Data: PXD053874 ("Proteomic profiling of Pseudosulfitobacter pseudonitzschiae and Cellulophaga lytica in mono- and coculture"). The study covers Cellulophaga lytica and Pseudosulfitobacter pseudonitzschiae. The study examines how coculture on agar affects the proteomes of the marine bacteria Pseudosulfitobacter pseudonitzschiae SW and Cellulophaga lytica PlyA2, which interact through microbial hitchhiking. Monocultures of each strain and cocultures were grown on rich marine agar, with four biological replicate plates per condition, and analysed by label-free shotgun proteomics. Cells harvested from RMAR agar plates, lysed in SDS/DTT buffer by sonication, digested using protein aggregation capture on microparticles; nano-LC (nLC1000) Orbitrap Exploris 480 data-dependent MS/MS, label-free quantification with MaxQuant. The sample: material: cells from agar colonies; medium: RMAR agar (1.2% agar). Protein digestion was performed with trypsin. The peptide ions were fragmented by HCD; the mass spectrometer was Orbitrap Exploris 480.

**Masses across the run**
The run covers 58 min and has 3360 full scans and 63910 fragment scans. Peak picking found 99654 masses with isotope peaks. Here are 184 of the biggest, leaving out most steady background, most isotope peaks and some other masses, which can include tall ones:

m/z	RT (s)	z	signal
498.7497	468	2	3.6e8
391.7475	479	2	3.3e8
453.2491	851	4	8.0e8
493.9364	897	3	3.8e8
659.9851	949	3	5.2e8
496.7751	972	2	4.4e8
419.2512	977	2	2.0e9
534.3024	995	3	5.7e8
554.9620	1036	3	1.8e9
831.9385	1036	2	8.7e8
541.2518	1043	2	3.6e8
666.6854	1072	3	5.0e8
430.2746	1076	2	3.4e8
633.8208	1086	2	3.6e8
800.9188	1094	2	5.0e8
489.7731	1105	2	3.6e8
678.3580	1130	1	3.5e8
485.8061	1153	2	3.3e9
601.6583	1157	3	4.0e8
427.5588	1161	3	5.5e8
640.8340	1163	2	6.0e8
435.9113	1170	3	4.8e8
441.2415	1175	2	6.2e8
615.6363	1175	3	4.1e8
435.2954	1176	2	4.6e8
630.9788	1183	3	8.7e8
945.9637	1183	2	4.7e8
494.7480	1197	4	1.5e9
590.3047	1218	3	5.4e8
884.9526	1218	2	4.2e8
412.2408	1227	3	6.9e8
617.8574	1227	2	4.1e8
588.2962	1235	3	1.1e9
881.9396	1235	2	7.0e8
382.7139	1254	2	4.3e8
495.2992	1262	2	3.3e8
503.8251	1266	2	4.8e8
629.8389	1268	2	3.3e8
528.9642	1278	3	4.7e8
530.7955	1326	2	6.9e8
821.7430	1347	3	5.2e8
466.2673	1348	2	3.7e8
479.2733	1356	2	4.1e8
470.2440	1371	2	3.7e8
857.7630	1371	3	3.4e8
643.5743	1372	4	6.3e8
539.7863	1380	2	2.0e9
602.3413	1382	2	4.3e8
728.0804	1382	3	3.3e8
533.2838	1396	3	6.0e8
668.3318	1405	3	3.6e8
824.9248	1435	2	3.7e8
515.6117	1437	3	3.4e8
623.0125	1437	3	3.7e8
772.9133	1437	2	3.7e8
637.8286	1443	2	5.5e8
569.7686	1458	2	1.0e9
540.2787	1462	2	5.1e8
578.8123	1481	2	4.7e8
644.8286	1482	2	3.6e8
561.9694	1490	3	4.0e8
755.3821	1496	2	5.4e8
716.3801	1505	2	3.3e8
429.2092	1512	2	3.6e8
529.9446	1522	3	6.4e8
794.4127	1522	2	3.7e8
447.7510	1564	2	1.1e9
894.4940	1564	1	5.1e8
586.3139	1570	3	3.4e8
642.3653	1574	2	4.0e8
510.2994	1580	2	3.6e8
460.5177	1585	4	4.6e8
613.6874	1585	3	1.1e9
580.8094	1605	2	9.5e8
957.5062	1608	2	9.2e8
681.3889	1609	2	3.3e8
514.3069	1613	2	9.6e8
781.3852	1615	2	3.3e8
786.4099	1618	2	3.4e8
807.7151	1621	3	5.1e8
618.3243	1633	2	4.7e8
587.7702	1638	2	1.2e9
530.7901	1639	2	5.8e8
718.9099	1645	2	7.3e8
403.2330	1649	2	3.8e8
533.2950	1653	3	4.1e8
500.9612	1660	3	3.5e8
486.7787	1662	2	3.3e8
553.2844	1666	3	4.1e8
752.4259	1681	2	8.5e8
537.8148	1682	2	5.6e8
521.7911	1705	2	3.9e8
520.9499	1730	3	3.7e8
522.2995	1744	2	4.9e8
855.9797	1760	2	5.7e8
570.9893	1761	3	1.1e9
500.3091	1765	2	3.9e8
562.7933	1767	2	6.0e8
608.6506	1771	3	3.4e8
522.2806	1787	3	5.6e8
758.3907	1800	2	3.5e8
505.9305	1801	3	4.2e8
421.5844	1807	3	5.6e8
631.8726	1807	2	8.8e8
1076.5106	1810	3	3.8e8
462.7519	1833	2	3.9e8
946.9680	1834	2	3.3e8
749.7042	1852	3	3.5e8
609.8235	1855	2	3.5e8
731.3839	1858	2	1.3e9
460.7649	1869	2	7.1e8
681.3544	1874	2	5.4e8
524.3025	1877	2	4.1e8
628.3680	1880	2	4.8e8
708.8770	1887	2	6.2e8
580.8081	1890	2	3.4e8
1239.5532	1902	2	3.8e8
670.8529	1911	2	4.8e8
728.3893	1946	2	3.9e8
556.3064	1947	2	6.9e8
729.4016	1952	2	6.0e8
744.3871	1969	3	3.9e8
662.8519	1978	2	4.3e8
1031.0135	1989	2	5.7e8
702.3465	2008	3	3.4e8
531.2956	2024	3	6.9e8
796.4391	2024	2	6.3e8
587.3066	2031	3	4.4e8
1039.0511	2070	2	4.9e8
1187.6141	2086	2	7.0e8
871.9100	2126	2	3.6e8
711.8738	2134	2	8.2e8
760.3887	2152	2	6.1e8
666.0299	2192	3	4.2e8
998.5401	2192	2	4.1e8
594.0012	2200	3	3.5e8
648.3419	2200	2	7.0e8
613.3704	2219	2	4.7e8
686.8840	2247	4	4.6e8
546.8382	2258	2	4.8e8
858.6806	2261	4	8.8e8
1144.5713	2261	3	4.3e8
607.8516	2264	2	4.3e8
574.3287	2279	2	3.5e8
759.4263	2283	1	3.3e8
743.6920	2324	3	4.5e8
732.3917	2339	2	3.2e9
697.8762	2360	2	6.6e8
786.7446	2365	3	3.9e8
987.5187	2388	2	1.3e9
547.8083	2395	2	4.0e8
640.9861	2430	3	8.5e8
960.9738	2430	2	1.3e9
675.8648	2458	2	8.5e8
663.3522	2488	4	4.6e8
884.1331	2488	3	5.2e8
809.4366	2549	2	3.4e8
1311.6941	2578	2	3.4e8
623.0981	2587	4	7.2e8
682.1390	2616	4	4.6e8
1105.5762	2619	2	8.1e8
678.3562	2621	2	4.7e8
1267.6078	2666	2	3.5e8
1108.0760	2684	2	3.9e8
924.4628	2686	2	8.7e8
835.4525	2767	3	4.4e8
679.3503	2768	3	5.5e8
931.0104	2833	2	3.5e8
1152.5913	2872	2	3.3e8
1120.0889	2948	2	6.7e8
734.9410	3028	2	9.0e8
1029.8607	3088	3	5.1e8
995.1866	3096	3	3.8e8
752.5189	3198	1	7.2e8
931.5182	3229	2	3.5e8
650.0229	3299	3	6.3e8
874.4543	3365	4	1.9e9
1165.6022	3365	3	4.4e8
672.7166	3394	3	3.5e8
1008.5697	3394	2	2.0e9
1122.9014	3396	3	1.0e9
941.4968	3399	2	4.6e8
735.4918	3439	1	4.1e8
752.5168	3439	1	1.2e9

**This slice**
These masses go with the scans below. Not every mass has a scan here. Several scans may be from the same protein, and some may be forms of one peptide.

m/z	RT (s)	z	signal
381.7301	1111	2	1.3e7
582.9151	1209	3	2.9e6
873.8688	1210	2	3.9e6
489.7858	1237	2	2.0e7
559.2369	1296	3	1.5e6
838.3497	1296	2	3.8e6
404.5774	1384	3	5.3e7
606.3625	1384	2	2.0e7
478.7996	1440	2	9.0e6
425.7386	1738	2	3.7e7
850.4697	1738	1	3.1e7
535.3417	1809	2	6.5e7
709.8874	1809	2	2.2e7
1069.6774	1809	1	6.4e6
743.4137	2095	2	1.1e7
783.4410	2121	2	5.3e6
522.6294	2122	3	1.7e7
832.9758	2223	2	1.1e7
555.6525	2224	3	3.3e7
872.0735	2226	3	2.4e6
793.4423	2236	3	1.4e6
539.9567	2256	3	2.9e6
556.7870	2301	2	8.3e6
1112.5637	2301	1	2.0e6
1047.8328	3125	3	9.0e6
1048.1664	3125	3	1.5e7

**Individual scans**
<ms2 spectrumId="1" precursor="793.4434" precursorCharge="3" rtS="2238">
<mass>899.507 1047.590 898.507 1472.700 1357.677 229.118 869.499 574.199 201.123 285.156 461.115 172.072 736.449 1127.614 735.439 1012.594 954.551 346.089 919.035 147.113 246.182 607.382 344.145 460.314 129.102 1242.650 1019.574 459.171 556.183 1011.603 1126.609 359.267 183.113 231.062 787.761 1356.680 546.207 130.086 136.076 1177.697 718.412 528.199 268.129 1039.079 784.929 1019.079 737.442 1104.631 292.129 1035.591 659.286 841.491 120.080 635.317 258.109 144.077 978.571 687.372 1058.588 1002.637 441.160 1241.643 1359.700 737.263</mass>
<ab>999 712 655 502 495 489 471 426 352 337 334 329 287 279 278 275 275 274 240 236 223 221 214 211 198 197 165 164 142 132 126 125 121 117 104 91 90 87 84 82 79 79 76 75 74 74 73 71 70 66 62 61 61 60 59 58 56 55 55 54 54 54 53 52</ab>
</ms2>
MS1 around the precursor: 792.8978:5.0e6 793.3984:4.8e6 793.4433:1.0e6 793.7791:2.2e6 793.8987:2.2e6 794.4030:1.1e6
Proposed peptides:
- NGLGEAVGINYIAKKDIQSFIK [90%]
Source protein: UDP-N-acetylglucosamine pyrophosphorylase related protein (Celly_0081, F0RFH4)
Peak identities:
ion	m/z
y1 +K	147.113
y6	735.439
y8 +KD	978.571
y10 +AK	1177.697
y15 2+	869.499
y16 2+ +V	919.035
y17 2+ +A	954.551
y18 2+ +E	1019.079
y19 2+ +G	1047.590
b2 +NG	172.072
b3 +L	285.156
y1-H2O	129.102
y1-NH3	130.086
y6-NH3	718.412
y19-NH3 2+	1039.079
b3-NH3	268.129
a2	144.077
precursor-NH3 3+	787.761
internal GEA	258.109
imm F	120.080
imm Y	136.076
y18 2+ iso1	1019.574

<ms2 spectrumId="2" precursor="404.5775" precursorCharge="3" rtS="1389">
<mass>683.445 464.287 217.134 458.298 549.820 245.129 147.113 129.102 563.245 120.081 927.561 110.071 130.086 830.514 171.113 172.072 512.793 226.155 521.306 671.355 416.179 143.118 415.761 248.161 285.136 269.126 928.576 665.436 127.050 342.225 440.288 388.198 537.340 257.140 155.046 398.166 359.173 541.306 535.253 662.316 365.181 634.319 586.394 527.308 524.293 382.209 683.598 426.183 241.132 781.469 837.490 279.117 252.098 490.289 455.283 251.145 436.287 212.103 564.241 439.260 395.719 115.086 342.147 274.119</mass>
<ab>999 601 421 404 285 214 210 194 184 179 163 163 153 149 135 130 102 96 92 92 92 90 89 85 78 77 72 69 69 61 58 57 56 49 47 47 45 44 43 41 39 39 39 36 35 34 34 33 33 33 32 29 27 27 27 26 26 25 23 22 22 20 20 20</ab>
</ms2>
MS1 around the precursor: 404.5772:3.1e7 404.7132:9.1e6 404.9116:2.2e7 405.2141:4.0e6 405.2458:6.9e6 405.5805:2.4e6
Proposed peptides:
- LGNPFPKPLTK [99%]
Source protein: UDP-N-acetylglucosamine pyrophosphorylase related protein (Celly_0081, F0RFH4)
Peak identities:
ion	m/z
y1 +K	147.113
y2 +T	248.161
y4 +PL	458.298
y5 +K	586.394
y6 +P	683.445
y6 2+	342.225
y7 +F	830.514
y7 2+	415.761
y8 +P	927.561
y8 2+	464.287
y9 2+ +N	521.306
y10 2+ +G	549.820
b2 +LG	171.113
b4 +NP	382.209
y1-H2O	129.102
y1-NH3	130.086
y4-H2O	440.288
y6-H2O	665.436
y8-H2O 2+	455.283
y9-NH3 2+	512.793
y10-NH3 2+	541.306
b4-NH3	365.181
a2	143.118
internal GN	172.072
internal NP	212.103
internal PF-CO	217.134
internal PK	226.155
internal PF	245.129
internal GNP	269.126
internal NPF	359.173
internal PKPLT	537.340
imm F	120.081

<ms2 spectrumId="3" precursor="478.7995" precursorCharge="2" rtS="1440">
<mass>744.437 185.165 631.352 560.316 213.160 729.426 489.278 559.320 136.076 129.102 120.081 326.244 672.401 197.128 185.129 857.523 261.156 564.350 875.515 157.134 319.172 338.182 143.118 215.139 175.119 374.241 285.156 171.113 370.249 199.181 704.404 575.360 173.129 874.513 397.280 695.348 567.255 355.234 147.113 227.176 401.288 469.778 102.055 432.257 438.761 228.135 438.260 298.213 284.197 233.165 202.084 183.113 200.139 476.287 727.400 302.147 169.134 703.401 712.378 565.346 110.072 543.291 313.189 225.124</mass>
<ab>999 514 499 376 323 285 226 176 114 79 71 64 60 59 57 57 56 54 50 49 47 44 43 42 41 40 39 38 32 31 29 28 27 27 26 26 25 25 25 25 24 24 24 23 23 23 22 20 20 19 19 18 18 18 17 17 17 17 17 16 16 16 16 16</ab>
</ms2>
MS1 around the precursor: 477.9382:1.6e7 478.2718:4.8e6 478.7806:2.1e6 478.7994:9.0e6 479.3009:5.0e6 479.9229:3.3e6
Proposed peptides:
- VILAAGIGSR [99%]
Source protein: UDP-N-acetylglucosamine pyrophosphorylase related protein (Celly_0081, F0RFH4)
Peak identities:
ion	m/z
y1 +R	175.119
y3 +GS	319.172
y4 +I	432.257
y5 +G	489.278
y6 +A	560.316
y7 +A	631.352
y8 +L	744.437
y9 +I	857.523
b2 +VI	213.160
b3 +L	326.244
b4 +A	397.280
y3-NH3	302.147
y6-NH3	543.291
a2	185.165
internal GI-CO	143.118
internal LA-CO	157.134
internal GI	171.113
internal LA	185.129
internal IL-CO	199.181
internal IL	227.176
internal GIG	228.135
internal ILA	298.213
internal LAAG	313.189

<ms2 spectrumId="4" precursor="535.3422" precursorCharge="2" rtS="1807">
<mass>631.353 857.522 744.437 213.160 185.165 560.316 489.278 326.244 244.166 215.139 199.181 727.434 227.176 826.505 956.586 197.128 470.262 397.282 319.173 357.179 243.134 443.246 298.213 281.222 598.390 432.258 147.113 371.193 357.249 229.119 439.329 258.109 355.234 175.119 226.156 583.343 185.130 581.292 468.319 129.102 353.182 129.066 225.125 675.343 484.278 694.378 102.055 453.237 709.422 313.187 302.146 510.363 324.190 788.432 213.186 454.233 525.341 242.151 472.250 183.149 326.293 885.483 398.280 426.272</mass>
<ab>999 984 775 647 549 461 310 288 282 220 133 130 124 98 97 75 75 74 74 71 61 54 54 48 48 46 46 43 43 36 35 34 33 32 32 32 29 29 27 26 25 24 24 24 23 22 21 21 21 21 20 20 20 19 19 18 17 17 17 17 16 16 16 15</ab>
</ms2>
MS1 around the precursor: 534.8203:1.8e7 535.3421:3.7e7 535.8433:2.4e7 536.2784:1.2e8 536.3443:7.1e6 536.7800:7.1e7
Relative to scan 3, the neutral mass is about 113.09 Da heavier. Shared peaks include scan 3's y1, y3, y4, y5, y6, y7, y8 and y9. Moved by the same mass: scan 3's b2 to 326.244 (b3 here), b3 to 439.329 (b4 here), b4 to 510.363 (b5 here).
Proposed peptides:
- IVILAAGIGSR [99%]
Source protein: UDP-N-acetylglucosamine pyrophosphorylase related protein (Celly_0081, F0RFH4)
Peak identities:
ion	m/z
y1 +R	175.119
y3 +GS	319.173
y4 +I	432.258
y5 +G	489.278
y6 +A	560.316
y7 +A	631.353
y8 +L	744.437
y9 +I	857.522
y10 +V	956.586
b2 +IV	213.160
b3 +I	326.244
b4 +L	439.329
b5 +A	510.363
y3-NH3	302.146
y5-NH3	472.250
a2	185.165
internal AG	129.066
internal LA	185.130
internal IL-CO	199.181
internal IL	227.176
internal AGI	242.151
internal ILA	298.213
internal LAAG	313.187
internal VILA	397.282
Likely co-fragmented peptide: EIVEQLIPK, 2+, precursor 534.82. Ions: y1 147.113, b2 243.134, y2 244.166, y3 357.249, y5 598.390, y6 727.434, y7 826.505

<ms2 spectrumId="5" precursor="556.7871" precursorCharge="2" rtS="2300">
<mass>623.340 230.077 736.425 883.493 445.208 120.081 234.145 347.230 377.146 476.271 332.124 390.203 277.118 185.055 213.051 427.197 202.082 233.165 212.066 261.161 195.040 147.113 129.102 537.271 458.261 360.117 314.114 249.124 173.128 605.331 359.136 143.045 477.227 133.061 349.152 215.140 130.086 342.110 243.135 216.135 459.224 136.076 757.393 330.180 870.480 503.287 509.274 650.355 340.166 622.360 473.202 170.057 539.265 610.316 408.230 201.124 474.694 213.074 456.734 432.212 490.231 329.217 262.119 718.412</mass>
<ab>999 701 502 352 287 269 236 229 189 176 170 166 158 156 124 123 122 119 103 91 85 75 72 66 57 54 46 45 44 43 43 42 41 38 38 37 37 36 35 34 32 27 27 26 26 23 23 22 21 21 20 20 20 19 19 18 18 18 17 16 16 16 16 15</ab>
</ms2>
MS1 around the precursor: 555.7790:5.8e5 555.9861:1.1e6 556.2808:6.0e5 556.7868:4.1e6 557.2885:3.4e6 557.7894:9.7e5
Proposed peptides:
- DNFIFELSK [99%]
Source protein: UDP-N-acetylglucosamine pyrophosphorylase related protein (Celly_0081, F0RFH4)
Peak identities:
ion	m/z
y1 +K	147.113
y2 +S	234.145
y3 +L	347.230
y4 +E	476.271
y5 +F	623.340
y6 +I	736.425
y7 +F	883.493
b2 +DN	230.077
b3 +F	377.146
b4 +I	490.231
y1-H2O	129.102
y1-NH3	130.086
y2-H2O	216.135
y3-H2O	329.217
y4-H2O	458.261
y5-H2O	605.331
y6-H2O	718.412
b2-H2O	212.066
b2-NH3	213.051
b3-H2O	359.136
b3-NH3	360.117
b4-NH3	473.202
a2	202.082
a3	349.152
internal LS-CO	173.128
internal LS	201.124
internal EL-CO	215.140
internal FI-CO	233.165
internal EL	243.135
internal FE-CO	249.124
internal FI	261.161
internal NF	262.119
internal FE	277.118
internal IFE	390.203
internal FIF	408.230
internal IFEL	503.287
internal FIFE	537.271
imm F	120.081

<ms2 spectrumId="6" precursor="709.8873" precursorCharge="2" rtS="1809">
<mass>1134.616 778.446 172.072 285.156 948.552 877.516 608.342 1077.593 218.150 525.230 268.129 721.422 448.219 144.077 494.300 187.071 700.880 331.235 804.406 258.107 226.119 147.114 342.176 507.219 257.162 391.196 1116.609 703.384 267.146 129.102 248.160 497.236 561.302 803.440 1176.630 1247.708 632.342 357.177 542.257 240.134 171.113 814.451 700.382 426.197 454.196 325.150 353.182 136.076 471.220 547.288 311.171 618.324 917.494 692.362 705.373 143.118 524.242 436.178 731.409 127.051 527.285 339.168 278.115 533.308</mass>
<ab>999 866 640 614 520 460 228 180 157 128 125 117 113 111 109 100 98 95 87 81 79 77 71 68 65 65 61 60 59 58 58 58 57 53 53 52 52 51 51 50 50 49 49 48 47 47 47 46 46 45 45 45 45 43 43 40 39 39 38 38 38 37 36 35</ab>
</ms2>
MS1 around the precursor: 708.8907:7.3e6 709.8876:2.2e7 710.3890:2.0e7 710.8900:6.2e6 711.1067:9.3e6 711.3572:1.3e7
Against scan 1, this peptide measures about 959.55 Da lighter. Shared peaks include scan 1's b2, b3 and y1. Moved by the same mass: scan 1's y10 to 218.150 (y2 here).
Proposed peptides:
- NGLGEAVGINYIAK [99%]
Source protein: UDP-N-acetylglucosamine pyrophosphorylase related protein (Celly_0081, F0RFH4)
Peak identities:
ion	m/z
y1 +K	147.114
y2 +A	218.150
y3 +I	331.235
y4 +Y	494.300
y5 +N	608.342
y6 +I	721.422
y7 +G	778.446
y8 +V	877.516
y9 +A	948.552
y10 +E	1077.593
y11 +G	1134.616
y12 +L	1247.708
b2 +NG	172.072
b3 +L	285.156
b4 +G	342.176
b5 +E	471.220
b6 +A	542.257
y1-H2O	129.102
y11-H2O	1116.609
b3-H2O	267.146
b3-NH3	268.129
b4-NH3	325.150
b5-NH3	454.196
b6-H2O	524.242
b6-NH3	525.230
a2	144.077
a3	257.162
precursor-H2O 2+	700.880
internal GL-CO	143.118
internal GL	171.113
internal GE	187.071
internal GEA	258.107
internal NY	278.115
internal GLGE	357.177
internal INY	391.196
internal GINY	448.219
imm Y	136.076

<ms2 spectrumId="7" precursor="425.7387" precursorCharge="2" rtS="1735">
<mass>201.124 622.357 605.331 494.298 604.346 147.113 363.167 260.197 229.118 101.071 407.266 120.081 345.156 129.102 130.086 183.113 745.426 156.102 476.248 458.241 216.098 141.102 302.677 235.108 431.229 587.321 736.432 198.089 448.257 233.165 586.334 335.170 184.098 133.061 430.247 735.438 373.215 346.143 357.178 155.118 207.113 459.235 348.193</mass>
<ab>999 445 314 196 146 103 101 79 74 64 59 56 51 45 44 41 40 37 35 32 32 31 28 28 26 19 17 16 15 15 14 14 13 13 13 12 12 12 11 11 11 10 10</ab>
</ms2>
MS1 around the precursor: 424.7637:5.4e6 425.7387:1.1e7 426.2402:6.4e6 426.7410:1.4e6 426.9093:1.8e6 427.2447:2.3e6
Proposed peptides:
- DIQSFIK [99%]
Source protein: UDP-N-acetylglucosamine pyrophosphorylase related protein (Celly_0081, F0RFH4)
Peak identities:
ion	m/z
y1 +K	147.113
y2 +I	260.197
y3 +F	407.266
y4 +S	494.298
y5 +Q	622.357
y6 +I	735.438
b2 +DI	229.118
b3 +Q	357.178
y1-H2O	129.102
y1-NH3	130.086
y5-H2O	604.346
y5-NH3	605.331
y5-H2O 2+	302.677
a2	201.124
internal QS-H2O	198.089
internal SF-CO	207.113
internal QS	216.098
internal SF	235.108
internal QSF-H2O	345.156
internal SFI	348.193
internal QSF	363.167
internal IQSF	476.248
imm Q	101.071
imm F	120.081

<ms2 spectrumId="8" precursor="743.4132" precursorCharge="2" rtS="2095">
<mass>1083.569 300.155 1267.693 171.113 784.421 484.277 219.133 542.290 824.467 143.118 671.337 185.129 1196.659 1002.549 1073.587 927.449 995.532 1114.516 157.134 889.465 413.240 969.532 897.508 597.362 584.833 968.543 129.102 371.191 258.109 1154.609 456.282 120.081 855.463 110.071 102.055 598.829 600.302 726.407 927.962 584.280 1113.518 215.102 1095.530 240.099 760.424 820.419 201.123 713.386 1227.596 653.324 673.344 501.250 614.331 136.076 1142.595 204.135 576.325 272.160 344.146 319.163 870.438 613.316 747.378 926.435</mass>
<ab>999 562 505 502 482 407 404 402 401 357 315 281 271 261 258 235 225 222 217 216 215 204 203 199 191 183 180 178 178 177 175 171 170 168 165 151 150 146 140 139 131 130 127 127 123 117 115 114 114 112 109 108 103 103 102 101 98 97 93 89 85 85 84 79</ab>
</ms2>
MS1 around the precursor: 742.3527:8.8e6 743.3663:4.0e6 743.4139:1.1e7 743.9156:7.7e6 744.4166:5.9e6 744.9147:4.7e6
Proposed peptides:
- GLELAIEKDNIALS [99%]
Source protein: UDP-N-acetylglucosamine pyrophosphorylase related protein (Celly_0081, F0RFH4)
Peak identities:
ion	m/z
y2 +LS	219.133
y7	760.424
y8 +E	889.465
y9 +I	1002.549
y10 +A	1073.587
b2 +GL	171.113
b3 +E	300.155
b4 +L	413.240
b5 +A	484.277
b6 +I	597.362
b7 +E	726.407
b9 +KD	969.532
b10 +N	1083.569
b10 2+	542.290
b11 +I	1196.659
b11 2+	598.829
b12 +A	1267.693
y2-H2O	201.123
y11-H2O 2+	584.833
a2	143.118
a3	272.160
a5	456.282
internal LA-CO	157.134
internal LA	185.129
imm E	102.055

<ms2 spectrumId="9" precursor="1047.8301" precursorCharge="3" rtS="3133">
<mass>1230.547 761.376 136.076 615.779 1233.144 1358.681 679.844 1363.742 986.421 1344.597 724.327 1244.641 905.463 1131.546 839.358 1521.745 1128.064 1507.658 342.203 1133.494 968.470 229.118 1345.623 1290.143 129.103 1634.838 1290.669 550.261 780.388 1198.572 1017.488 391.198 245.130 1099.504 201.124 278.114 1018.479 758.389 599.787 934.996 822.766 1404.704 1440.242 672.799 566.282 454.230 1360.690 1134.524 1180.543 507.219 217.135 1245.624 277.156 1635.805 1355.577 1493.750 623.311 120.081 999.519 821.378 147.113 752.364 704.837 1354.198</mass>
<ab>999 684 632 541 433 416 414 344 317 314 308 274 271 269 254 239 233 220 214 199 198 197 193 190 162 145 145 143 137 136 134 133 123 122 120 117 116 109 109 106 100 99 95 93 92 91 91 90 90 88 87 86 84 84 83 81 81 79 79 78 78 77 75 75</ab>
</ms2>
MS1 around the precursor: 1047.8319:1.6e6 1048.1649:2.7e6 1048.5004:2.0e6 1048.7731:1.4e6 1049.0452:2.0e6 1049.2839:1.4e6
Proposed peptides:
- DLIMERFPELNYIYNPFFDC[+71.0371]TNTSK [90%]
Source protein: UDP-N-acetylglucosamine pyrophosphorylase related protein (Celly_0081, F0RFH4)
Peak identities:
ion	m/z
y1 +K	147.113
y6	724.327
y7 +D	839.358
y8 +F	986.421
y9 +F	1133.494
y10 +P	1230.547
y10 2+	615.779
y11 +N	1344.597
y11 2+	672.799
y12 +Y	1507.658
b2 +DL	229.118
b3 +I	342.203
b6 +MER	758.389
b7 +F	905.463
b9 +PE	1131.546
b9 2+	566.282
b10 +L	1244.641
b11 +N	1358.681
b11 2+	679.844
b12 +Y	1521.745
b12 2+	761.376
b13 +I	1634.838
y1-H2O	129.103
b12-H2O 2+	752.364
a2	201.124
a12	1493.750
internal IM	245.130
internal YI	277.156
internal NY	278.114
internal LNY	391.198
internal PELN	454.230
imm F	120.081
imm Y	136.076

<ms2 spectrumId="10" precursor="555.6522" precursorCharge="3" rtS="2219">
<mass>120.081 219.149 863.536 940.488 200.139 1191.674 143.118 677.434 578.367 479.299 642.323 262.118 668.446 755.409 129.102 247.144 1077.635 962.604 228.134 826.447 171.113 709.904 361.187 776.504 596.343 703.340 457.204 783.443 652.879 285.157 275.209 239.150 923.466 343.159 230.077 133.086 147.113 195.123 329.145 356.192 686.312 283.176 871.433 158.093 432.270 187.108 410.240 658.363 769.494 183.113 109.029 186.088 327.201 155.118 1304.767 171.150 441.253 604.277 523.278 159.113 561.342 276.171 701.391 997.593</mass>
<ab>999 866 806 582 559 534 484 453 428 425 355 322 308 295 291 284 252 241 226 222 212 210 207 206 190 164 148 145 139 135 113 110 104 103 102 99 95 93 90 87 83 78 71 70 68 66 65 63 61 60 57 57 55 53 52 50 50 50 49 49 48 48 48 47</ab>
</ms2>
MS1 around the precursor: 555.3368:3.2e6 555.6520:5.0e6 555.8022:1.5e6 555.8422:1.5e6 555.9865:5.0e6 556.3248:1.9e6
Proposed peptides:
- VFNINDVSVVVGFKK [99%]
Source protein: UDP-N-acetylglucosamine pyrophosphorylase related protein (Celly_0081, F0RFH4)
Peak identities:
ion	m/z
y1 +K	147.113
y2 +K	275.209
y4 +GF	479.299
y5 +V	578.367
y6 +V	677.434
y7 +V	776.504
y8 +S	863.536
y8 2+	432.270
y9 +V	962.604
y10 +D	1077.635
y11 +N	1191.674
y11 2+	596.343
y12 +I	1304.767
y12 2+	652.879
y13 2+ +N	709.904
y14 2+ +F	783.443
b2 +VF	247.144
b3 +N	361.187
b6 +IND	703.340
y1-H2O	129.102
y5-NH3	561.342
y13-NH3 2+	701.391
b6-NH3	686.312
b8-H2O	871.433
a2	219.149
internal VS-CO	159.113
internal VS	187.108
internal NI-CO	200.139
internal NI	228.134
internal ND	230.077
internal FN	262.118
internal FK	276.171
internal NDV	329.145
internal IND	343.159
internal NIND	457.204
imm F	120.081
Likely co-fragmented peptide: AVNALSNFFK, 2+, precursor 555.80. Ions: b2 171.113, b3 285.157, b4 356.192, y3 441.253, y5 642.323, y6 755.409, y7 826.447, y8 940.488

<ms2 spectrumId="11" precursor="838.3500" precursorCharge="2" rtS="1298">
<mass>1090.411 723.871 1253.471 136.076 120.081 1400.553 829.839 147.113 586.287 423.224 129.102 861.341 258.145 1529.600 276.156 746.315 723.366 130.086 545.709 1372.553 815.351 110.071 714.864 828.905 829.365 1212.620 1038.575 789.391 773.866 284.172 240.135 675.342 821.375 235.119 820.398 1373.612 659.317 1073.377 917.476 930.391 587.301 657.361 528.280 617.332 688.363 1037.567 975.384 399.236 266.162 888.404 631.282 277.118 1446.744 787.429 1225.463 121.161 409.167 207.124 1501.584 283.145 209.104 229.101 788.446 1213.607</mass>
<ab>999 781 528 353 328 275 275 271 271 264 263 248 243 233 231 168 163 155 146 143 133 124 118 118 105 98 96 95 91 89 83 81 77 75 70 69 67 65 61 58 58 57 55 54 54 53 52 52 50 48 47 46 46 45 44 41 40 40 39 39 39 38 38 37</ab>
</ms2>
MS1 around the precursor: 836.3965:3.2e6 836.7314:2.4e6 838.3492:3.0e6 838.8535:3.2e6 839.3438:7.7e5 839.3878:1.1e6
Proposed peptides:
- RLEECDDNDYFEK [90%]
Source protein: UDP-N-acetylglucosamine pyrophosphorylase related protein (Celly_0081, F0RFH4)
Peak identities:
ion	m/z
y1 +K	147.113
y2 +E	276.156
y3 +F	423.224
y4 +Y	586.287
y6 +ND	815.351
y7 +D	930.391
b3 +RLE	399.236
b4 +E	528.280
b5 +C	631.282
b6 +D	746.315
b7 +D	861.341
b8 +N	975.384
b9 +D	1090.411
b9 2+	545.709
b10 +Y	1253.471
b11 +F	1400.553
b12 +E	1529.600
y1-H2O	129.102
y1-NH3	130.086
y2-H2O	258.145
y12-H2O	1501.584
b9-NH3	1073.377
a11	1372.553
precursor-NH3 2+	829.839
internal FE	277.118
imm F	120.081
imm Y	136.076

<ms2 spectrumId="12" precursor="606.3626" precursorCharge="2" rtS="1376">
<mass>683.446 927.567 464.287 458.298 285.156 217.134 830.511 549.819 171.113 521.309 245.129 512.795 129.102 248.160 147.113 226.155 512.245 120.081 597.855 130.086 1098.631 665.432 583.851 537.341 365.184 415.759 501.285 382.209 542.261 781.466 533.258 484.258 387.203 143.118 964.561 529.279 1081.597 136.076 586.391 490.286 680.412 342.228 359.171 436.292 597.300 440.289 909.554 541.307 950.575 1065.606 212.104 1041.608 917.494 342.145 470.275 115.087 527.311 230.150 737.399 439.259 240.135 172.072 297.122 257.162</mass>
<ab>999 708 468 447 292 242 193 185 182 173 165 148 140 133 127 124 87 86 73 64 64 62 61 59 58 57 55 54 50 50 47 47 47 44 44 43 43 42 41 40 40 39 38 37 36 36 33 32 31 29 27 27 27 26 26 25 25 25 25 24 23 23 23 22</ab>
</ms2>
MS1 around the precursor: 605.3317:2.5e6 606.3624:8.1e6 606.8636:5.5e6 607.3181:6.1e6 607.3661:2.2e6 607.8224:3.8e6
The same neutral mass as scan 2, in a different charge state and at about the same time. The peaks in common include scan 2's y6, y6 2+, y7, y7 2+, y8, y8 2+, y9 2+ and y10 2+.
Proposed peptides:
- LGNPFPKPLTK [99%]
Source protein: UDP-N-acetylglucosamine pyrophosphorylase related protein (Celly_0081, F0RFH4)
Peak identities:
ion	m/z
y1 +K	147.113
y2 +T	248.160
y4 +PL	458.298
y5 +K	586.391
y6 +P	683.446
y6 2+	342.228
y7 +F	830.511
y7 2+	415.759
y8 +P	927.567
y8 2+	464.287
y9 +N	1041.608
y9 2+	521.309
y10 +G	1098.631
y10 2+	549.819
b2 +LG	171.113
b3 +N	285.156
b4 +P	382.209
b5 +F	529.279
b9	964.561
b10 +T	1065.606
y1-H2O	129.102
y1-NH3	130.086
y2-H2O	230.150
y4-H2O	440.289
y6-H2O	665.432
y8-H2O	909.554
y9-NH3 2+	512.795
y10-NH3	1081.597
y10-NH3 2+	541.307
b4-NH3	365.184
b7-NH3	737.399
a2	143.118
a3	257.162
a5	501.285
internal GN	172.072
internal NP	212.104
internal PF-CO	217.134
internal PK	226.155
internal PF	245.129
internal NPF	359.171
internal PKPL	436.292
internal PFPK	470.275
internal PKPLT	537.341
internal PFPKPL	680.412
imm F	120.081

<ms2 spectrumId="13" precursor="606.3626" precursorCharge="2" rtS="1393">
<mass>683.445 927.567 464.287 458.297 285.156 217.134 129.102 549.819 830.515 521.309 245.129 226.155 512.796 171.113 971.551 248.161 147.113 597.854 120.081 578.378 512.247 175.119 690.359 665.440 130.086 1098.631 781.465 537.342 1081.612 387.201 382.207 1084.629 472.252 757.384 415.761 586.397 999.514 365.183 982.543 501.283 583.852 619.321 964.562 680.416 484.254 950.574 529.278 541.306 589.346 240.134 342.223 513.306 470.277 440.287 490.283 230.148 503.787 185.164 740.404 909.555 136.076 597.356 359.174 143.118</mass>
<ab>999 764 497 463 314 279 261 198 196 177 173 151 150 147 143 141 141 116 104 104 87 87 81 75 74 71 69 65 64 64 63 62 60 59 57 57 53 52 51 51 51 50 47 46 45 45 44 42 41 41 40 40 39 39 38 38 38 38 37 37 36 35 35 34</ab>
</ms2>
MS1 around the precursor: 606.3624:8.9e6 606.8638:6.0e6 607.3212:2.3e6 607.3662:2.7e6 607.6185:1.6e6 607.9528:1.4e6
The same precursor as scan 12 and at about the same time. The peaks in common include scan 12's y6 2+, y7, y7 2+, y8, y8 2+, y9 2+, y10 and y10 2+.
Proposed peptides:
- LGNPFPKPLTK [99%]
Source protein: UDP-N-acetylglucosamine pyrophosphorylase related protein (Celly_0081, F0RFH4)
Peak identities:
ion	m/z
y1 +K	147.113
y2 +T	248.161
y4 +PL	458.297
y5 +K	586.397
y6 +P	683.445
y6 2+	342.223
y7 +F	830.515
y7 2+	415.761
y8 +P	927.567
y8 2+	464.287
y9 2+ +N	521.309
y10 +G	1098.631
y10 2+	549.819
b2 +LG	171.113
b3 +N	285.156
b4 +P	382.207
b5 +F	529.278
b9	964.562
y1-H2O	129.102
y1-NH3	130.086
y2-H2O	230.148
y4-H2O	440.287
y6-H2O	665.440
y8-H2O	909.555
y9-NH3 2+	512.796
y10-NH3	1081.612
y10-NH3 2+	541.306
b4-NH3	365.183
b5-NH3	512.247
a2	143.118
a5	501.283
precursor-H2O 2+	597.356
precursor-NH3 2+	597.854
internal PF-CO	217.134
internal PK	226.155
internal PF	245.129
internal NPF	359.174
internal PFPK	470.277
internal PKPLT	537.342
internal PFPKPL	680.416
imm F	120.081

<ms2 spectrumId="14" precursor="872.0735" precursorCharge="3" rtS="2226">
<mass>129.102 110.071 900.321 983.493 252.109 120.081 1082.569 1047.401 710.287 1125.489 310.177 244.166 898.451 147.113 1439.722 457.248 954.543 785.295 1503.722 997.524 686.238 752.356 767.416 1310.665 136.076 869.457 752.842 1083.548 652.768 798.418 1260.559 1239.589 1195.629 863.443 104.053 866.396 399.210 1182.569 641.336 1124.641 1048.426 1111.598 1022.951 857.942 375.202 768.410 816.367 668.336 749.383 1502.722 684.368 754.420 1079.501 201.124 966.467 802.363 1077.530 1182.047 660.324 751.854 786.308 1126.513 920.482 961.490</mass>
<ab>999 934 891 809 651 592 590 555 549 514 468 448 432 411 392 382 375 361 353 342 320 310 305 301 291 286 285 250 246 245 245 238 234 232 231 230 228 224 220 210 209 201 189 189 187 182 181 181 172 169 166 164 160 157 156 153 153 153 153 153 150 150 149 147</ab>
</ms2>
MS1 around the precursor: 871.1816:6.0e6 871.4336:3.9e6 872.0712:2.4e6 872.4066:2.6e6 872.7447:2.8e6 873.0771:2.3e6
Proposed peptides:
- HNC[+71.0371]MEVDFKEDLVNANNLFYK [90%]
Source protein: UDP-N-acetylglucosamine pyrophosphorylase related protein (Celly_0081, F0RFH4)
Peak identities:
ion	m/z
y1 +K	147.113
y2 +Y	310.177
y3 +F	457.248
y5 +NL	684.368
y6 +N	798.418
y7 +A	869.457
y8 +N	983.493
y9 +V	1082.569
y10 +L	1195.629
y11 +D	1310.665
y12 +E	1439.722
y14 2+ +FK	857.942
y19 2+	1182.047
b2 +HN	252.109
b5 +C[+71.0371]ME	686.238
b6 +V	785.295
b7 +D	900.321
b8 +F	1047.401
b10 2+ +KE	652.768
b11 2+ +D	710.287
b13 2+ +LV	816.367
b17 2+	1022.951
b18 2+ +L	1079.501
y1-H2O	129.102
y8-NH3	966.467
precursor-NH3 3+	866.396
internal NLF	375.202
imm M	104.053
imm H	110.071
imm F	120.081
imm Y	136.076

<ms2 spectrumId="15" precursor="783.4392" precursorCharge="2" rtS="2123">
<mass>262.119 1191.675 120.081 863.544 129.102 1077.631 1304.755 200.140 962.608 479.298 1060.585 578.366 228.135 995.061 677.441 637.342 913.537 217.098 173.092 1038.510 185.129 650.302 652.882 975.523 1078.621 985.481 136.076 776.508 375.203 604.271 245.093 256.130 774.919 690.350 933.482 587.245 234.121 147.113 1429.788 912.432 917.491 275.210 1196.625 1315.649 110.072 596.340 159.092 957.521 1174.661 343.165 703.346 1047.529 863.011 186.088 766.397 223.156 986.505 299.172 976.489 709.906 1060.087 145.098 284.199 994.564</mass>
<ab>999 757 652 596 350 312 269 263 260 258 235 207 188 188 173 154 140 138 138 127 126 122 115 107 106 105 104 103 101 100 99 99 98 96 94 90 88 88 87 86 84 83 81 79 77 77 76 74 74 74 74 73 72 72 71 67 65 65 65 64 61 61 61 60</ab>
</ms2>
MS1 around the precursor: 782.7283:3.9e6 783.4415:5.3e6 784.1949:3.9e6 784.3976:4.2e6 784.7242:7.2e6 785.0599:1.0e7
Against scan 10, the neutral mass is about 99.07 Da lighter. Recurring here: that scan's y8, y9, y10, y11, y11 2+, y12, y12 2+ and y13 2+. Moved by the same mass: that scan's b3 to 262.119 (b2 here), b6 to 604.271 (b5 here).
Proposed peptides:
- FNINDVSVVVGFKK [99%]
Source protein: UDP-N-acetylglucosamine pyrophosphorylase related protein (Celly_0081, F0RFH4)
Peak identities:
ion	m/z
y1 +K	147.113
y2 +K	275.210
y4 +GF	479.298
y5 +V	578.366
y6 +V	677.441
y7 +V	776.508
y8 +S	863.544
y9 +V	962.608
y10 +D	1077.631
y11 +N	1191.675
y11 2+	596.340
y12 +I	1304.755
y12 2+	652.882
y13 2+ +N	709.906
b2 +FN	262.119
b3 +I	375.203
b5 +ND	604.271
b6 +V	703.346
y1-H2O	129.102
y11-NH3	1174.661
b2-NH3	245.093
b5-NH3	587.245
a2	234.121
precursor-NH3 2+	774.919
internal NI-CO	200.140
internal NI	228.135
imm F	120.081

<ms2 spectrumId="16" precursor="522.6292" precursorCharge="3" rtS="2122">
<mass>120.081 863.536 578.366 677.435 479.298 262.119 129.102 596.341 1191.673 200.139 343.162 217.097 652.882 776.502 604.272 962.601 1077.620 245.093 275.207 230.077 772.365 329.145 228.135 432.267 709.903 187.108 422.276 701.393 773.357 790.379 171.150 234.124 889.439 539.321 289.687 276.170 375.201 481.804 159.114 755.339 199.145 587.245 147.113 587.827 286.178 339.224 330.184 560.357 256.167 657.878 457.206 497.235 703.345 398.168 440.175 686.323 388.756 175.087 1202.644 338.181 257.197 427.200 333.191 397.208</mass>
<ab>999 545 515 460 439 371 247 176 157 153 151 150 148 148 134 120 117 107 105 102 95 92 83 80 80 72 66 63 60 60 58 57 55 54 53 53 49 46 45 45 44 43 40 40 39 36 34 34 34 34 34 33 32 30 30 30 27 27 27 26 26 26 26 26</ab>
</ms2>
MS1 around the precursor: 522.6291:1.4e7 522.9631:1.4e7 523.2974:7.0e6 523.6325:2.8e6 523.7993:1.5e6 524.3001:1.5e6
The same neutral mass as scan 15, at another charge and at about the same time. Shared peaks include scan 15's y7, y8, y9, y10, y11, y11 2+, y12 2+ and y13 2+.
Proposed peptides:
- FNINDVSVVVGFKK [99%]
Source protein: UDP-N-acetylglucosamine pyrophosphorylase related protein (Celly_0081, F0RFH4)
Peak identities:
ion	m/z
y1 +K	147.113
y2 +K	275.207
y3 +F	422.276
y4 +G	479.298
y5 +V	578.366
y5 2+	289.687
y6 +V	677.435
y6 2+	339.224
y7 +V	776.502
y7 2+	388.756
y8 +S	863.536
y8 2+	432.267
y9 +V	962.601
y9 2+	481.804
y10 +D	1077.620
y10 2+	539.321
y11 +N	1191.673
y11 2+	596.341
y12 2+ +I	652.882
y13 2+ +N	709.903
b2 +FN	262.119
b3 +I	375.201
b5 +ND	604.272
b6 +V	703.345
b7 +S	790.379
b8 +V	889.439
y1-H2O	129.102
y2-H2O	257.197
y11-NH3 2+	587.827
b2-NH3	245.093
b5-NH3	587.245
b7-H2O	772.365
a2	234.124
internal VS-CO	159.114
internal VV-CO	171.150
internal VS	187.108
internal VV	199.145
internal NI-CO	200.139
internal NI	228.135
internal ND	230.077
internal VVG	256.167
internal FK	276.170
internal VSV	286.178
internal NDV	329.145
internal GFK	333.191
internal IND	343.162
internal NIND	457.206
imm F	120.081

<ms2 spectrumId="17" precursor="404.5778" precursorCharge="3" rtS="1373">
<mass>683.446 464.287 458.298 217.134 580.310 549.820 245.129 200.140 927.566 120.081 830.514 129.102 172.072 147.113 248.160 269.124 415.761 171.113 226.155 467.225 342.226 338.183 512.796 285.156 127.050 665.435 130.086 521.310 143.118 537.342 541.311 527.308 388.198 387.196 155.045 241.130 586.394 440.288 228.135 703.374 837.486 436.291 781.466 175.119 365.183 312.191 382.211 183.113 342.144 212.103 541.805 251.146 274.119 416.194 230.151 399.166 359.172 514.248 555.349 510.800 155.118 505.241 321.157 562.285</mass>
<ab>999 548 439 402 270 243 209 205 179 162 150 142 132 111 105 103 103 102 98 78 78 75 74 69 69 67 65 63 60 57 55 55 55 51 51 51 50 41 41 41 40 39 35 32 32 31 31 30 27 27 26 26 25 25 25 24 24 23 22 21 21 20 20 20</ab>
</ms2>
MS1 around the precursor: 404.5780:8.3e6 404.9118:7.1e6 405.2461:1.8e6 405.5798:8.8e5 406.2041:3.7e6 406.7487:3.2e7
The same precursor as scan 2 and at about the same time. Recurring here: scan 2's y6, y6 2+, y7, y7 2+, y8, y8 2+, y9 2+ and y10 2+.
Proposed peptides:
- LGNPFPKPLTK [99%]
Source protein: UDP-N-acetylglucosamine pyrophosphorylase related protein (Celly_0081, F0RFH4)
Peak identities:
ion	m/z
y1 +K	147.113
y2 +T	248.160
y4 +PL	458.298
y5 +K	586.394
y6 +P	683.446
y6 2+	342.226
y7 +F	830.514
y7 2+	415.761
y8 +P	927.566
y8 2+	464.287
y9 2+ +N	521.310
y10 2+ +G	549.820
b2 +LG	171.113
b3 +N	285.156
b4 +P	382.211
y1-H2O	129.102
y1-NH3	130.086
y2-H2O	230.151
y4-H2O	440.288
y6-H2O	665.435
y9-NH3 2+	512.796
y10-NH3 2+	541.311
b4-NH3	365.183
a2	143.118
internal GN	172.072
internal NP	212.103
internal PF-CO	217.134
internal PK	226.155
internal PF	245.129
internal GNP	269.124
internal PLT	312.191
internal NPF	359.172
internal GNPF	416.194
internal PKPL	436.291
internal PKPLT	537.342
imm F	120.081

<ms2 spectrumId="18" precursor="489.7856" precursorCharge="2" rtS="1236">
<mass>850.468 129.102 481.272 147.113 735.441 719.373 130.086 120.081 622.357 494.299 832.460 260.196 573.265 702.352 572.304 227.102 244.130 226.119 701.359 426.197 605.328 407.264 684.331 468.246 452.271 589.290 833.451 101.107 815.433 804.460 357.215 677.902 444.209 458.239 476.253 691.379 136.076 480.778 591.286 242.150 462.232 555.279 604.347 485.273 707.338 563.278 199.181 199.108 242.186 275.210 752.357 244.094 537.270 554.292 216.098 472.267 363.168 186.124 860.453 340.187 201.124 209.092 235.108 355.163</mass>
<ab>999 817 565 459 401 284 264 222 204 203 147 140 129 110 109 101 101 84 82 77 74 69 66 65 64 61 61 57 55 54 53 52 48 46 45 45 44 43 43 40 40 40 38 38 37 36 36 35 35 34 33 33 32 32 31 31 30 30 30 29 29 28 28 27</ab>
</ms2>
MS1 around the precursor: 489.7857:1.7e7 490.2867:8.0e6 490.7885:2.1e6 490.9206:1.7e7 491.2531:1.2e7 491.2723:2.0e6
Relative to scan 7, this peptide measures about 128.09 Da heavier. The peaks in common include scan 7's y1, y2, y3, y4, y5 and y6. Shifted by that mass: that scan's b2 to 357.215 (b3 here), b3 to 485.273 (b4 here).
Proposed peptides:
- KDIQSFIK [99%]
Source protein: UDP-N-acetylglucosamine pyrophosphorylase related protein (Celly_0081, F0RFH4)
Peak identities:
ion	m/z
y1 +K	147.113
y2 +I	260.196
y3 +F	407.264
y4 +S	494.299
y5 +Q	622.357
y6 +I	735.441
y7 +D	850.468
b2 +KD	244.130
b3 +I	357.215
b4 +Q	485.273
b5 +S	572.304
b6 +F	719.373
b7 +I	832.460
y1-H2O	129.102
y1-NH3	130.086
y2-H2O	242.186
y5-H2O	604.347
y5-NH3	605.328
b2-H2O	226.119
b2-NH3	227.102
b3-NH3	340.187
b4-NH3	468.246
b5-H2O	554.292
b5-NH3	555.279
b6-H2O	701.359
b6-NH3	702.352
b7-NH3	815.433
a1	101.107
a6	691.379
a7	804.460
precursor-H2O 2+	480.778
precursor-NH3 2+	481.272
internal QS	216.098
internal SF	235.108
internal IQ	242.150
internal QSF	363.168
internal DIQS	444.209
internal IQSF	476.253
imm F	120.081

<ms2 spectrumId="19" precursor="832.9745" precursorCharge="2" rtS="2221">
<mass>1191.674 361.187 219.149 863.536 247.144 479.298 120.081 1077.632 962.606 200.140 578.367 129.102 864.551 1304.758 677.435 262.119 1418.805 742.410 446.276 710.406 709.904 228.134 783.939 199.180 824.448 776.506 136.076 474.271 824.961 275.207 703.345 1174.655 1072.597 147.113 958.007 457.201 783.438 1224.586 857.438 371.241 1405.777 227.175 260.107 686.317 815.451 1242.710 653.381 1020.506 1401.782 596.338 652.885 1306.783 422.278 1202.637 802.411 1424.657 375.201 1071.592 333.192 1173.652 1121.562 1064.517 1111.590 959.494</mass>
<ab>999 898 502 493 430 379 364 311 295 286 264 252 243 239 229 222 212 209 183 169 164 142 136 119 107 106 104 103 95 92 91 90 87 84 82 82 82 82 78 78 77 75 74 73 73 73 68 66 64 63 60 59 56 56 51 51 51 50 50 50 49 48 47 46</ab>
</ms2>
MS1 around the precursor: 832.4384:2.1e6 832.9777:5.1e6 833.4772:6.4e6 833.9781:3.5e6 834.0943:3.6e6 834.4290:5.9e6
Same neutral mass as scan 10, in a different charge state and at about the same time. Shared peaks include that scan's y9, y10, y11, y11 2+, y12, y12 2+, y13 2+ and y14 2+.
Proposed peptides:
- VFNINDVSVVVGFKK [99%]
Source protein: UDP-N-acetylglucosamine pyrophosphorylase related protein (Celly_0081, F0RFH4)
Peak identities:
ion	m/z
y1 +K	147.113
y2 +K	275.207
y3 +F	422.278
y4 +G	479.298
y5 +V	578.367
y6 +V	677.435
y7 +V	776.506
y8 +S	863.536
y9 +V	962.606
y10 +D	1077.632
y11 +N	1191.674
y11 2+	596.338
y12 +I	1304.758
y12 2+	652.885
y13 +N	1418.805
y13 2+	709.904
y14 2+ +F	783.438
b2 +VF	247.144
b3 +N	361.187
b4 +I	474.271
b6 +ND	703.345
b7 +V	802.411
y1-H2O	129.102
y11-NH3	1174.655
y13-NH3	1401.782
b6-NH3	686.317
a2	219.149
a3	333.192
a4	446.276
internal NI-CO	200.140
internal NI	228.134
internal FN	262.119
internal FNI	375.201
internal NIND	457.201
imm F	120.081
y13 2+ iso1	710.406
y14 2+ iso1	783.939

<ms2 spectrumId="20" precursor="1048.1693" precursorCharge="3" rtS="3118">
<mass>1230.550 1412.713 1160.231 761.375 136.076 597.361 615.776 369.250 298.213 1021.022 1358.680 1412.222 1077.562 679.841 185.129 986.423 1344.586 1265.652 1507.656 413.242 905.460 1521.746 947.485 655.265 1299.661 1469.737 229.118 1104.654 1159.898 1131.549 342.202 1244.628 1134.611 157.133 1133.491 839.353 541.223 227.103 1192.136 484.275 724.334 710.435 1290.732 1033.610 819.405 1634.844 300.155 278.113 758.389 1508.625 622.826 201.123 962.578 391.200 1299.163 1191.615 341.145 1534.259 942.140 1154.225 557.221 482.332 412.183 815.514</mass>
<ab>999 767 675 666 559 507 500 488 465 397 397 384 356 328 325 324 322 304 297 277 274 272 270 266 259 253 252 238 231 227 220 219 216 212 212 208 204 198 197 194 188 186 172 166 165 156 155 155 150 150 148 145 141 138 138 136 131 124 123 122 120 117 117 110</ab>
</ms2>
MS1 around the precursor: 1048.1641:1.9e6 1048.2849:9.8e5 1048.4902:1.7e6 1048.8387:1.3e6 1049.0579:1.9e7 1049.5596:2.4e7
Proposed peptides:
- DLIMERFPELNYIYNPFFDC[+71.0371]TNTSK via the M+1 peak [90%]
Source protein: UDP-N-acetylglucosamine pyrophosphorylase related protein (Celly_0081, F0RFH4)
Peak identities:
ion	m/z
y6	724.334
y7 +D	839.353
y8 +F	986.423
y9 +F	1133.491
y10 +P	1230.550
y10 2+	615.776
y11 +N	1344.586
y12 +Y	1507.656
b2 +DL	229.118
b3 +I	342.202
b6 +MER	758.389
b7 +F	905.460
b9 +PE	1131.549
b10 +L	1244.628
b10 2+	622.826
b11 +N	1358.680
b11 2+	679.841
b12 +Y	1521.746
b12 2+	761.375
b13 +I	1634.844
a2	201.123
internal PE	227.103
internal NY	278.113
internal LNY	391.200
imm Y	136.076

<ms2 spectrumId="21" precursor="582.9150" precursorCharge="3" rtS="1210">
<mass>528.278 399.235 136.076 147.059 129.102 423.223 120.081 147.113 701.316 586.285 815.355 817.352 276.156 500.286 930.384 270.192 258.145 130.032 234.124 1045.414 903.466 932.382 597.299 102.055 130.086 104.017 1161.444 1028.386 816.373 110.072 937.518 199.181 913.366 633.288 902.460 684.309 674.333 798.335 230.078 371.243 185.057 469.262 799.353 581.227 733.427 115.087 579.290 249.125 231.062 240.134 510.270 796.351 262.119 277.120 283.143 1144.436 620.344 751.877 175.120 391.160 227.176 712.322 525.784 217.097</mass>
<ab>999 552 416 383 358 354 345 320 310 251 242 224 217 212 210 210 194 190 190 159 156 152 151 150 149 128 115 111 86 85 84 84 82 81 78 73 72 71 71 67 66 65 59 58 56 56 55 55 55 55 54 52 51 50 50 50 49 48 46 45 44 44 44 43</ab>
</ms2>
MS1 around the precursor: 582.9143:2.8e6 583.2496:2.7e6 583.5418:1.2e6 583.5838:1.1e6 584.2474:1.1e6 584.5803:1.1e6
Compared with scan 11, this peptide measures about 71.04 Da heavier. Recurring here: scan 11's b3, b4, y1, y2, y3, y4, y6 and y7. Shifted by that mass, divided by the ion's charge: scan 11's b6 to 817.352, b7 to 932.382, b9 to 1161.444, b9 2+ to 581.227.
Proposed peptides:
- RLEEC[+71.0371]DDNDYFEK [90%]
Source protein: UDP-N-acetylglucosamine pyrophosphorylase related protein (Celly_0081, F0RFH4)
Peak identities:
ion	m/z
y1 +K	147.113
y2 +E	276.156
y3 +F	423.223
y4 +Y	586.285
y5 +D	701.316
y6 +N	815.355
y7 +D	930.384
y8 +D	1045.414
b2 +RL	270.192
b3 +E	399.235
b4 +E	528.278
b6 +C[+71.0371]D	817.352
b7 +D	932.382
b9 +ND	1161.444
b9 2+	581.227
y1-H2O	129.102
y1-NH3	130.086
y2-H2O	258.145
y6-NH3	798.335
y7-NH3	913.366
y8-NH3	1028.386
b4-H2O	510.270
b5-H2O	684.309
a3	371.243
a4	500.286
internal DN	230.078
internal DD	231.062
internal FE-CO	249.125
internal FE	277.120
imm E	102.055
imm F	120.081
imm Y	136.076

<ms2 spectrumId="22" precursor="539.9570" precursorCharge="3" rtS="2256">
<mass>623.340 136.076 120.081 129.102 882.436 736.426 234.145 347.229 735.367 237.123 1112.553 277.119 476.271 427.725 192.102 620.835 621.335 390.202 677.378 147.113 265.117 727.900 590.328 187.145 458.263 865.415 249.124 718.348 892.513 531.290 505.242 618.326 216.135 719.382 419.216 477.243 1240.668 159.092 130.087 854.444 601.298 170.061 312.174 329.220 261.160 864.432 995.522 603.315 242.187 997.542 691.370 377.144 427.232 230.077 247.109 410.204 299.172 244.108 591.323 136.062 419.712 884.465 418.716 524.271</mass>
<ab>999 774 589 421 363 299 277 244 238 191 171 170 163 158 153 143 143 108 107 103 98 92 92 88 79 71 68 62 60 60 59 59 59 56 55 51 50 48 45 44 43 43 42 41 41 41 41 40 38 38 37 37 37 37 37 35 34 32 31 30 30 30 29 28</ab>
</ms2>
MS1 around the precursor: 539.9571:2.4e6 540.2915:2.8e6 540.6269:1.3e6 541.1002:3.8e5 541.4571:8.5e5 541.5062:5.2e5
Relative to scan 5, the neutral mass is about 505.29 Da heavier. The peaks in common include scan 5's y1, y2, y3, y4, y5 and y6. Moved by the same mass: that scan's b2 to 735.367 (b6 here), b3 to 882.436 (b7 here), b4 to 995.522 (b8 here).
Proposed peptides:
- YTLKDNFIFELSK [99%]
Source protein: UDP-N-acetylglucosamine pyrophosphorylase related protein (Celly_0081, F0RFH4)
Peak identities:
ion	m/z
y1 +K	147.113
y2 +S	234.145
y3 +L	347.229
y4 +E	476.271
y5 +F	623.340
y5 2+	312.174
y6 +I	736.426
y8 +NF	997.542
y9 +D	1112.553
y10 +K	1240.668
y10 2+	620.835
y11 2+ +L	677.378
y12 2+ +T	727.900
b2 +YT	265.117
b5 +LKD	621.335
b6 +N	735.367
b7 +F	882.436
b8 +I	995.522
y1-H2O	129.102
y1-NH3	130.087
y2-H2O	216.135
y3-H2O	329.220
y4-H2O	458.263
y12-NH3 2+	719.382
b2-H2O	247.109
b5-H2O	603.315
b6-NH3	718.348
b7-H2O	864.432
b7-NH3	865.415
a2	237.123
a7	854.444
internal DN	230.077
internal LK	242.187
internal FE-CO	249.124
internal FI	261.160
internal FE	277.119
internal DNF	377.144
internal IFE	390.202
internal KDNF	505.242
imm F	120.081
imm Y	136.076

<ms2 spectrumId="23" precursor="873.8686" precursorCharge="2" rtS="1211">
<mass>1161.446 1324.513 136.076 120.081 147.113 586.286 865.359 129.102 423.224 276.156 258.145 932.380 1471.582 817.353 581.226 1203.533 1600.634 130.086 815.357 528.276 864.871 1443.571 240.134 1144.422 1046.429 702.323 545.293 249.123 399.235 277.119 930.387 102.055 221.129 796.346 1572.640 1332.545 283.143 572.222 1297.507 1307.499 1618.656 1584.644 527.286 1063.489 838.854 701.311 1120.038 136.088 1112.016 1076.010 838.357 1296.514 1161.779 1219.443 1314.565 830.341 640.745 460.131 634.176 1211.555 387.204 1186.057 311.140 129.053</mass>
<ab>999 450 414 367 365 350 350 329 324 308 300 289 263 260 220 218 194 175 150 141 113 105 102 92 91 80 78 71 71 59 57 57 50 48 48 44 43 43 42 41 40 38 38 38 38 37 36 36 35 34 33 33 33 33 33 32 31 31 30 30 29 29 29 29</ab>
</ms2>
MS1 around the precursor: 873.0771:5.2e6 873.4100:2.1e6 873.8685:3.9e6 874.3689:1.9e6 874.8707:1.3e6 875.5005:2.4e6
Same neutral mass as scan 21, at another charge and at about the same time. The peaks in common include that scan's b9 2+, y1, y2, y3, y4, y5, y6 and y7.
Proposed peptides:
- RLEEC[+71.0371]DDNDYFEK [90%]
Source protein: UDP-N-acetylglucosamine pyrophosphorylase related protein (Celly_0081, F0RFH4)
Peak identities:
ion	m/z
y1 +K	147.113
y2 +E	276.156
y3 +F	423.224
y4 +Y	586.286
y5 +D	701.311
y6 +N	815.357
y7 +D	930.387
y9 +C[+71.0371]D	1219.443
b3 +RLE	399.235
b4 +E	528.276
b5 +C[+71.0371]	702.323
b6 +D	817.353
b7 +D	932.380
b8 +N	1046.429
b9 +D	1161.446
b9 2+	581.226
b10 +Y	1324.513
b11 +F	1471.582
b12 +E	1600.634
y1-H2O	129.102
y1-NH3	130.086
y2-H2O	258.145
b9-NH3	1144.422
b9-H2O 2+	572.222
b10-NH3	1307.499
a10	1296.514
precursor-H2O 2+	864.871
precursor-NH3 2+	865.359
internal FE-CO	249.123
internal FE	277.119
internal YF-CO	283.143
internal YF	311.140
internal DDND	460.131
imm E	102.055
imm F	120.081
imm Y	136.076
a10 iso1	1297.507

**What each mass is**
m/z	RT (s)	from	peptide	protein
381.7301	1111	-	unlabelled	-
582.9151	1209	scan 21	RLEEC[+71.0371]DDNDYFEK	UDP-N-acetylglucosamine pyrophosphorylase related protein (F0RFH4)
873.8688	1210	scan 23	RLEEC[+71.0371]DDNDYFEK	UDP-N-acetylglucosamine pyrophosphorylase related protein (F0RFH4)
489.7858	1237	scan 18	KDIQSFIK	UDP-N-acetylglucosamine pyrophosphorylase related protein (F0RFH4)
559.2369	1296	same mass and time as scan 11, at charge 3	RLEECDDNDYFEK	UDP-N-acetylglucosamine pyrophosphorylase related protein (F0RFH4)
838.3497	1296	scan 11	RLEECDDNDYFEK	UDP-N-acetylglucosamine pyrophosphorylase related protein (F0RFH4)
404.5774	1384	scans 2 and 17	LGNPFPKPLTK	UDP-N-acetylglucosamine pyrophosphorylase related protein (F0RFH4)
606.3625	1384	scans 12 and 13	LGNPFPKPLTK	UDP-N-acetylglucosamine pyrophosphorylase related protein (F0RFH4)
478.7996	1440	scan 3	VILAAGIGSR	UDP-N-acetylglucosamine pyrophosphorylase related protein (F0RFH4)
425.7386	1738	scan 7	DIQSFIK	UDP-N-acetylglucosamine pyrophosphorylase related protein (F0RFH4)
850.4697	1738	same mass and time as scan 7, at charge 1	DIQSFIK	UDP-N-acetylglucosamine pyrophosphorylase related protein (F0RFH4)
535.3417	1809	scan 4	IVILAAGIGSR	UDP-N-acetylglucosamine pyrophosphorylase related protein (F0RFH4)
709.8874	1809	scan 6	NGLGEAVGINYIAK	UDP-N-acetylglucosamine pyrophosphorylase related protein (F0RFH4)
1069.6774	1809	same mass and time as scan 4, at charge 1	IVILAAGIGSR	UDP-N-acetylglucosamine pyrophosphorylase related protein (F0RFH4)
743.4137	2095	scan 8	GLELAIEKDNIALS	UDP-N-acetylglucosamine pyrophosphorylase related protein (F0RFH4)
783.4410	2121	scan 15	FNINDVSVVVGFKK	UDP-N-acetylglucosamine pyrophosphorylase related protein (F0RFH4)
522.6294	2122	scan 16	FNINDVSVVVGFKK	UDP-N-acetylglucosamine pyrophosphorylase related protein (F0RFH4)
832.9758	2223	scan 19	VFNINDVSVVVGFKK	UDP-N-acetylglucosamine pyrophosphorylase related protein (F0RFH4)
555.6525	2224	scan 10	VFNINDVSVVVGFKK	UDP-N-acetylglucosamine pyrophosphorylase related protein (F0RFH4)
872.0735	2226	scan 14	HNC[+71.0371]MEVDFKEDLVNANNLFYK	UDP-N-acetylglucosamine pyrophosphorylase related protein (F0RFH4)
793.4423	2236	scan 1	NGLGEAVGINYIAKKDIQSFIK	UDP-N-acetylglucosamine pyrophosphorylase related protein (F0RFH4)
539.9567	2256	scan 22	YTLKDNFIFELSK	UDP-N-acetylglucosamine pyrophosphorylase related protein (F0RFH4)
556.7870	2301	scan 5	DNFIFELSK	UDP-N-acetylglucosamine pyrophosphorylase related protein (F0RFH4)
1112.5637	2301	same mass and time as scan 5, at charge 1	DNFIFELSK	UDP-N-acetylglucosamine pyrophosphorylase related protein (F0RFH4)
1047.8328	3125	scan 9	DLIMERFPELNYIYNPFFDC[+71.0371]TNTSK	UDP-N-acetylglucosamine pyrophosphorylase related protein (F0RFH4)
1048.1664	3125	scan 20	DLIMERFPELNYIYNPFFDC[+71.0371]TNTSK via the M+1 peak	UDP-N-acetylglucosamine pyrophosphorylase related protein (F0RFH4)

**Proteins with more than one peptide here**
- Scans 1, 2, 3, 4, 5, 6, 7, 8, 9, 10, 11, 12, 13, 14, 15, 16, 17, 18, 19, 20, 21, 22 and 23: 15 peptides of UDP-N-acetylglucosamine pyrophosphorylase related protein (Celly_0081, F0RFH4). These scans cover residues 3-24, 42-81, 137-149, 153-201 and 208-228 of its 228 residues.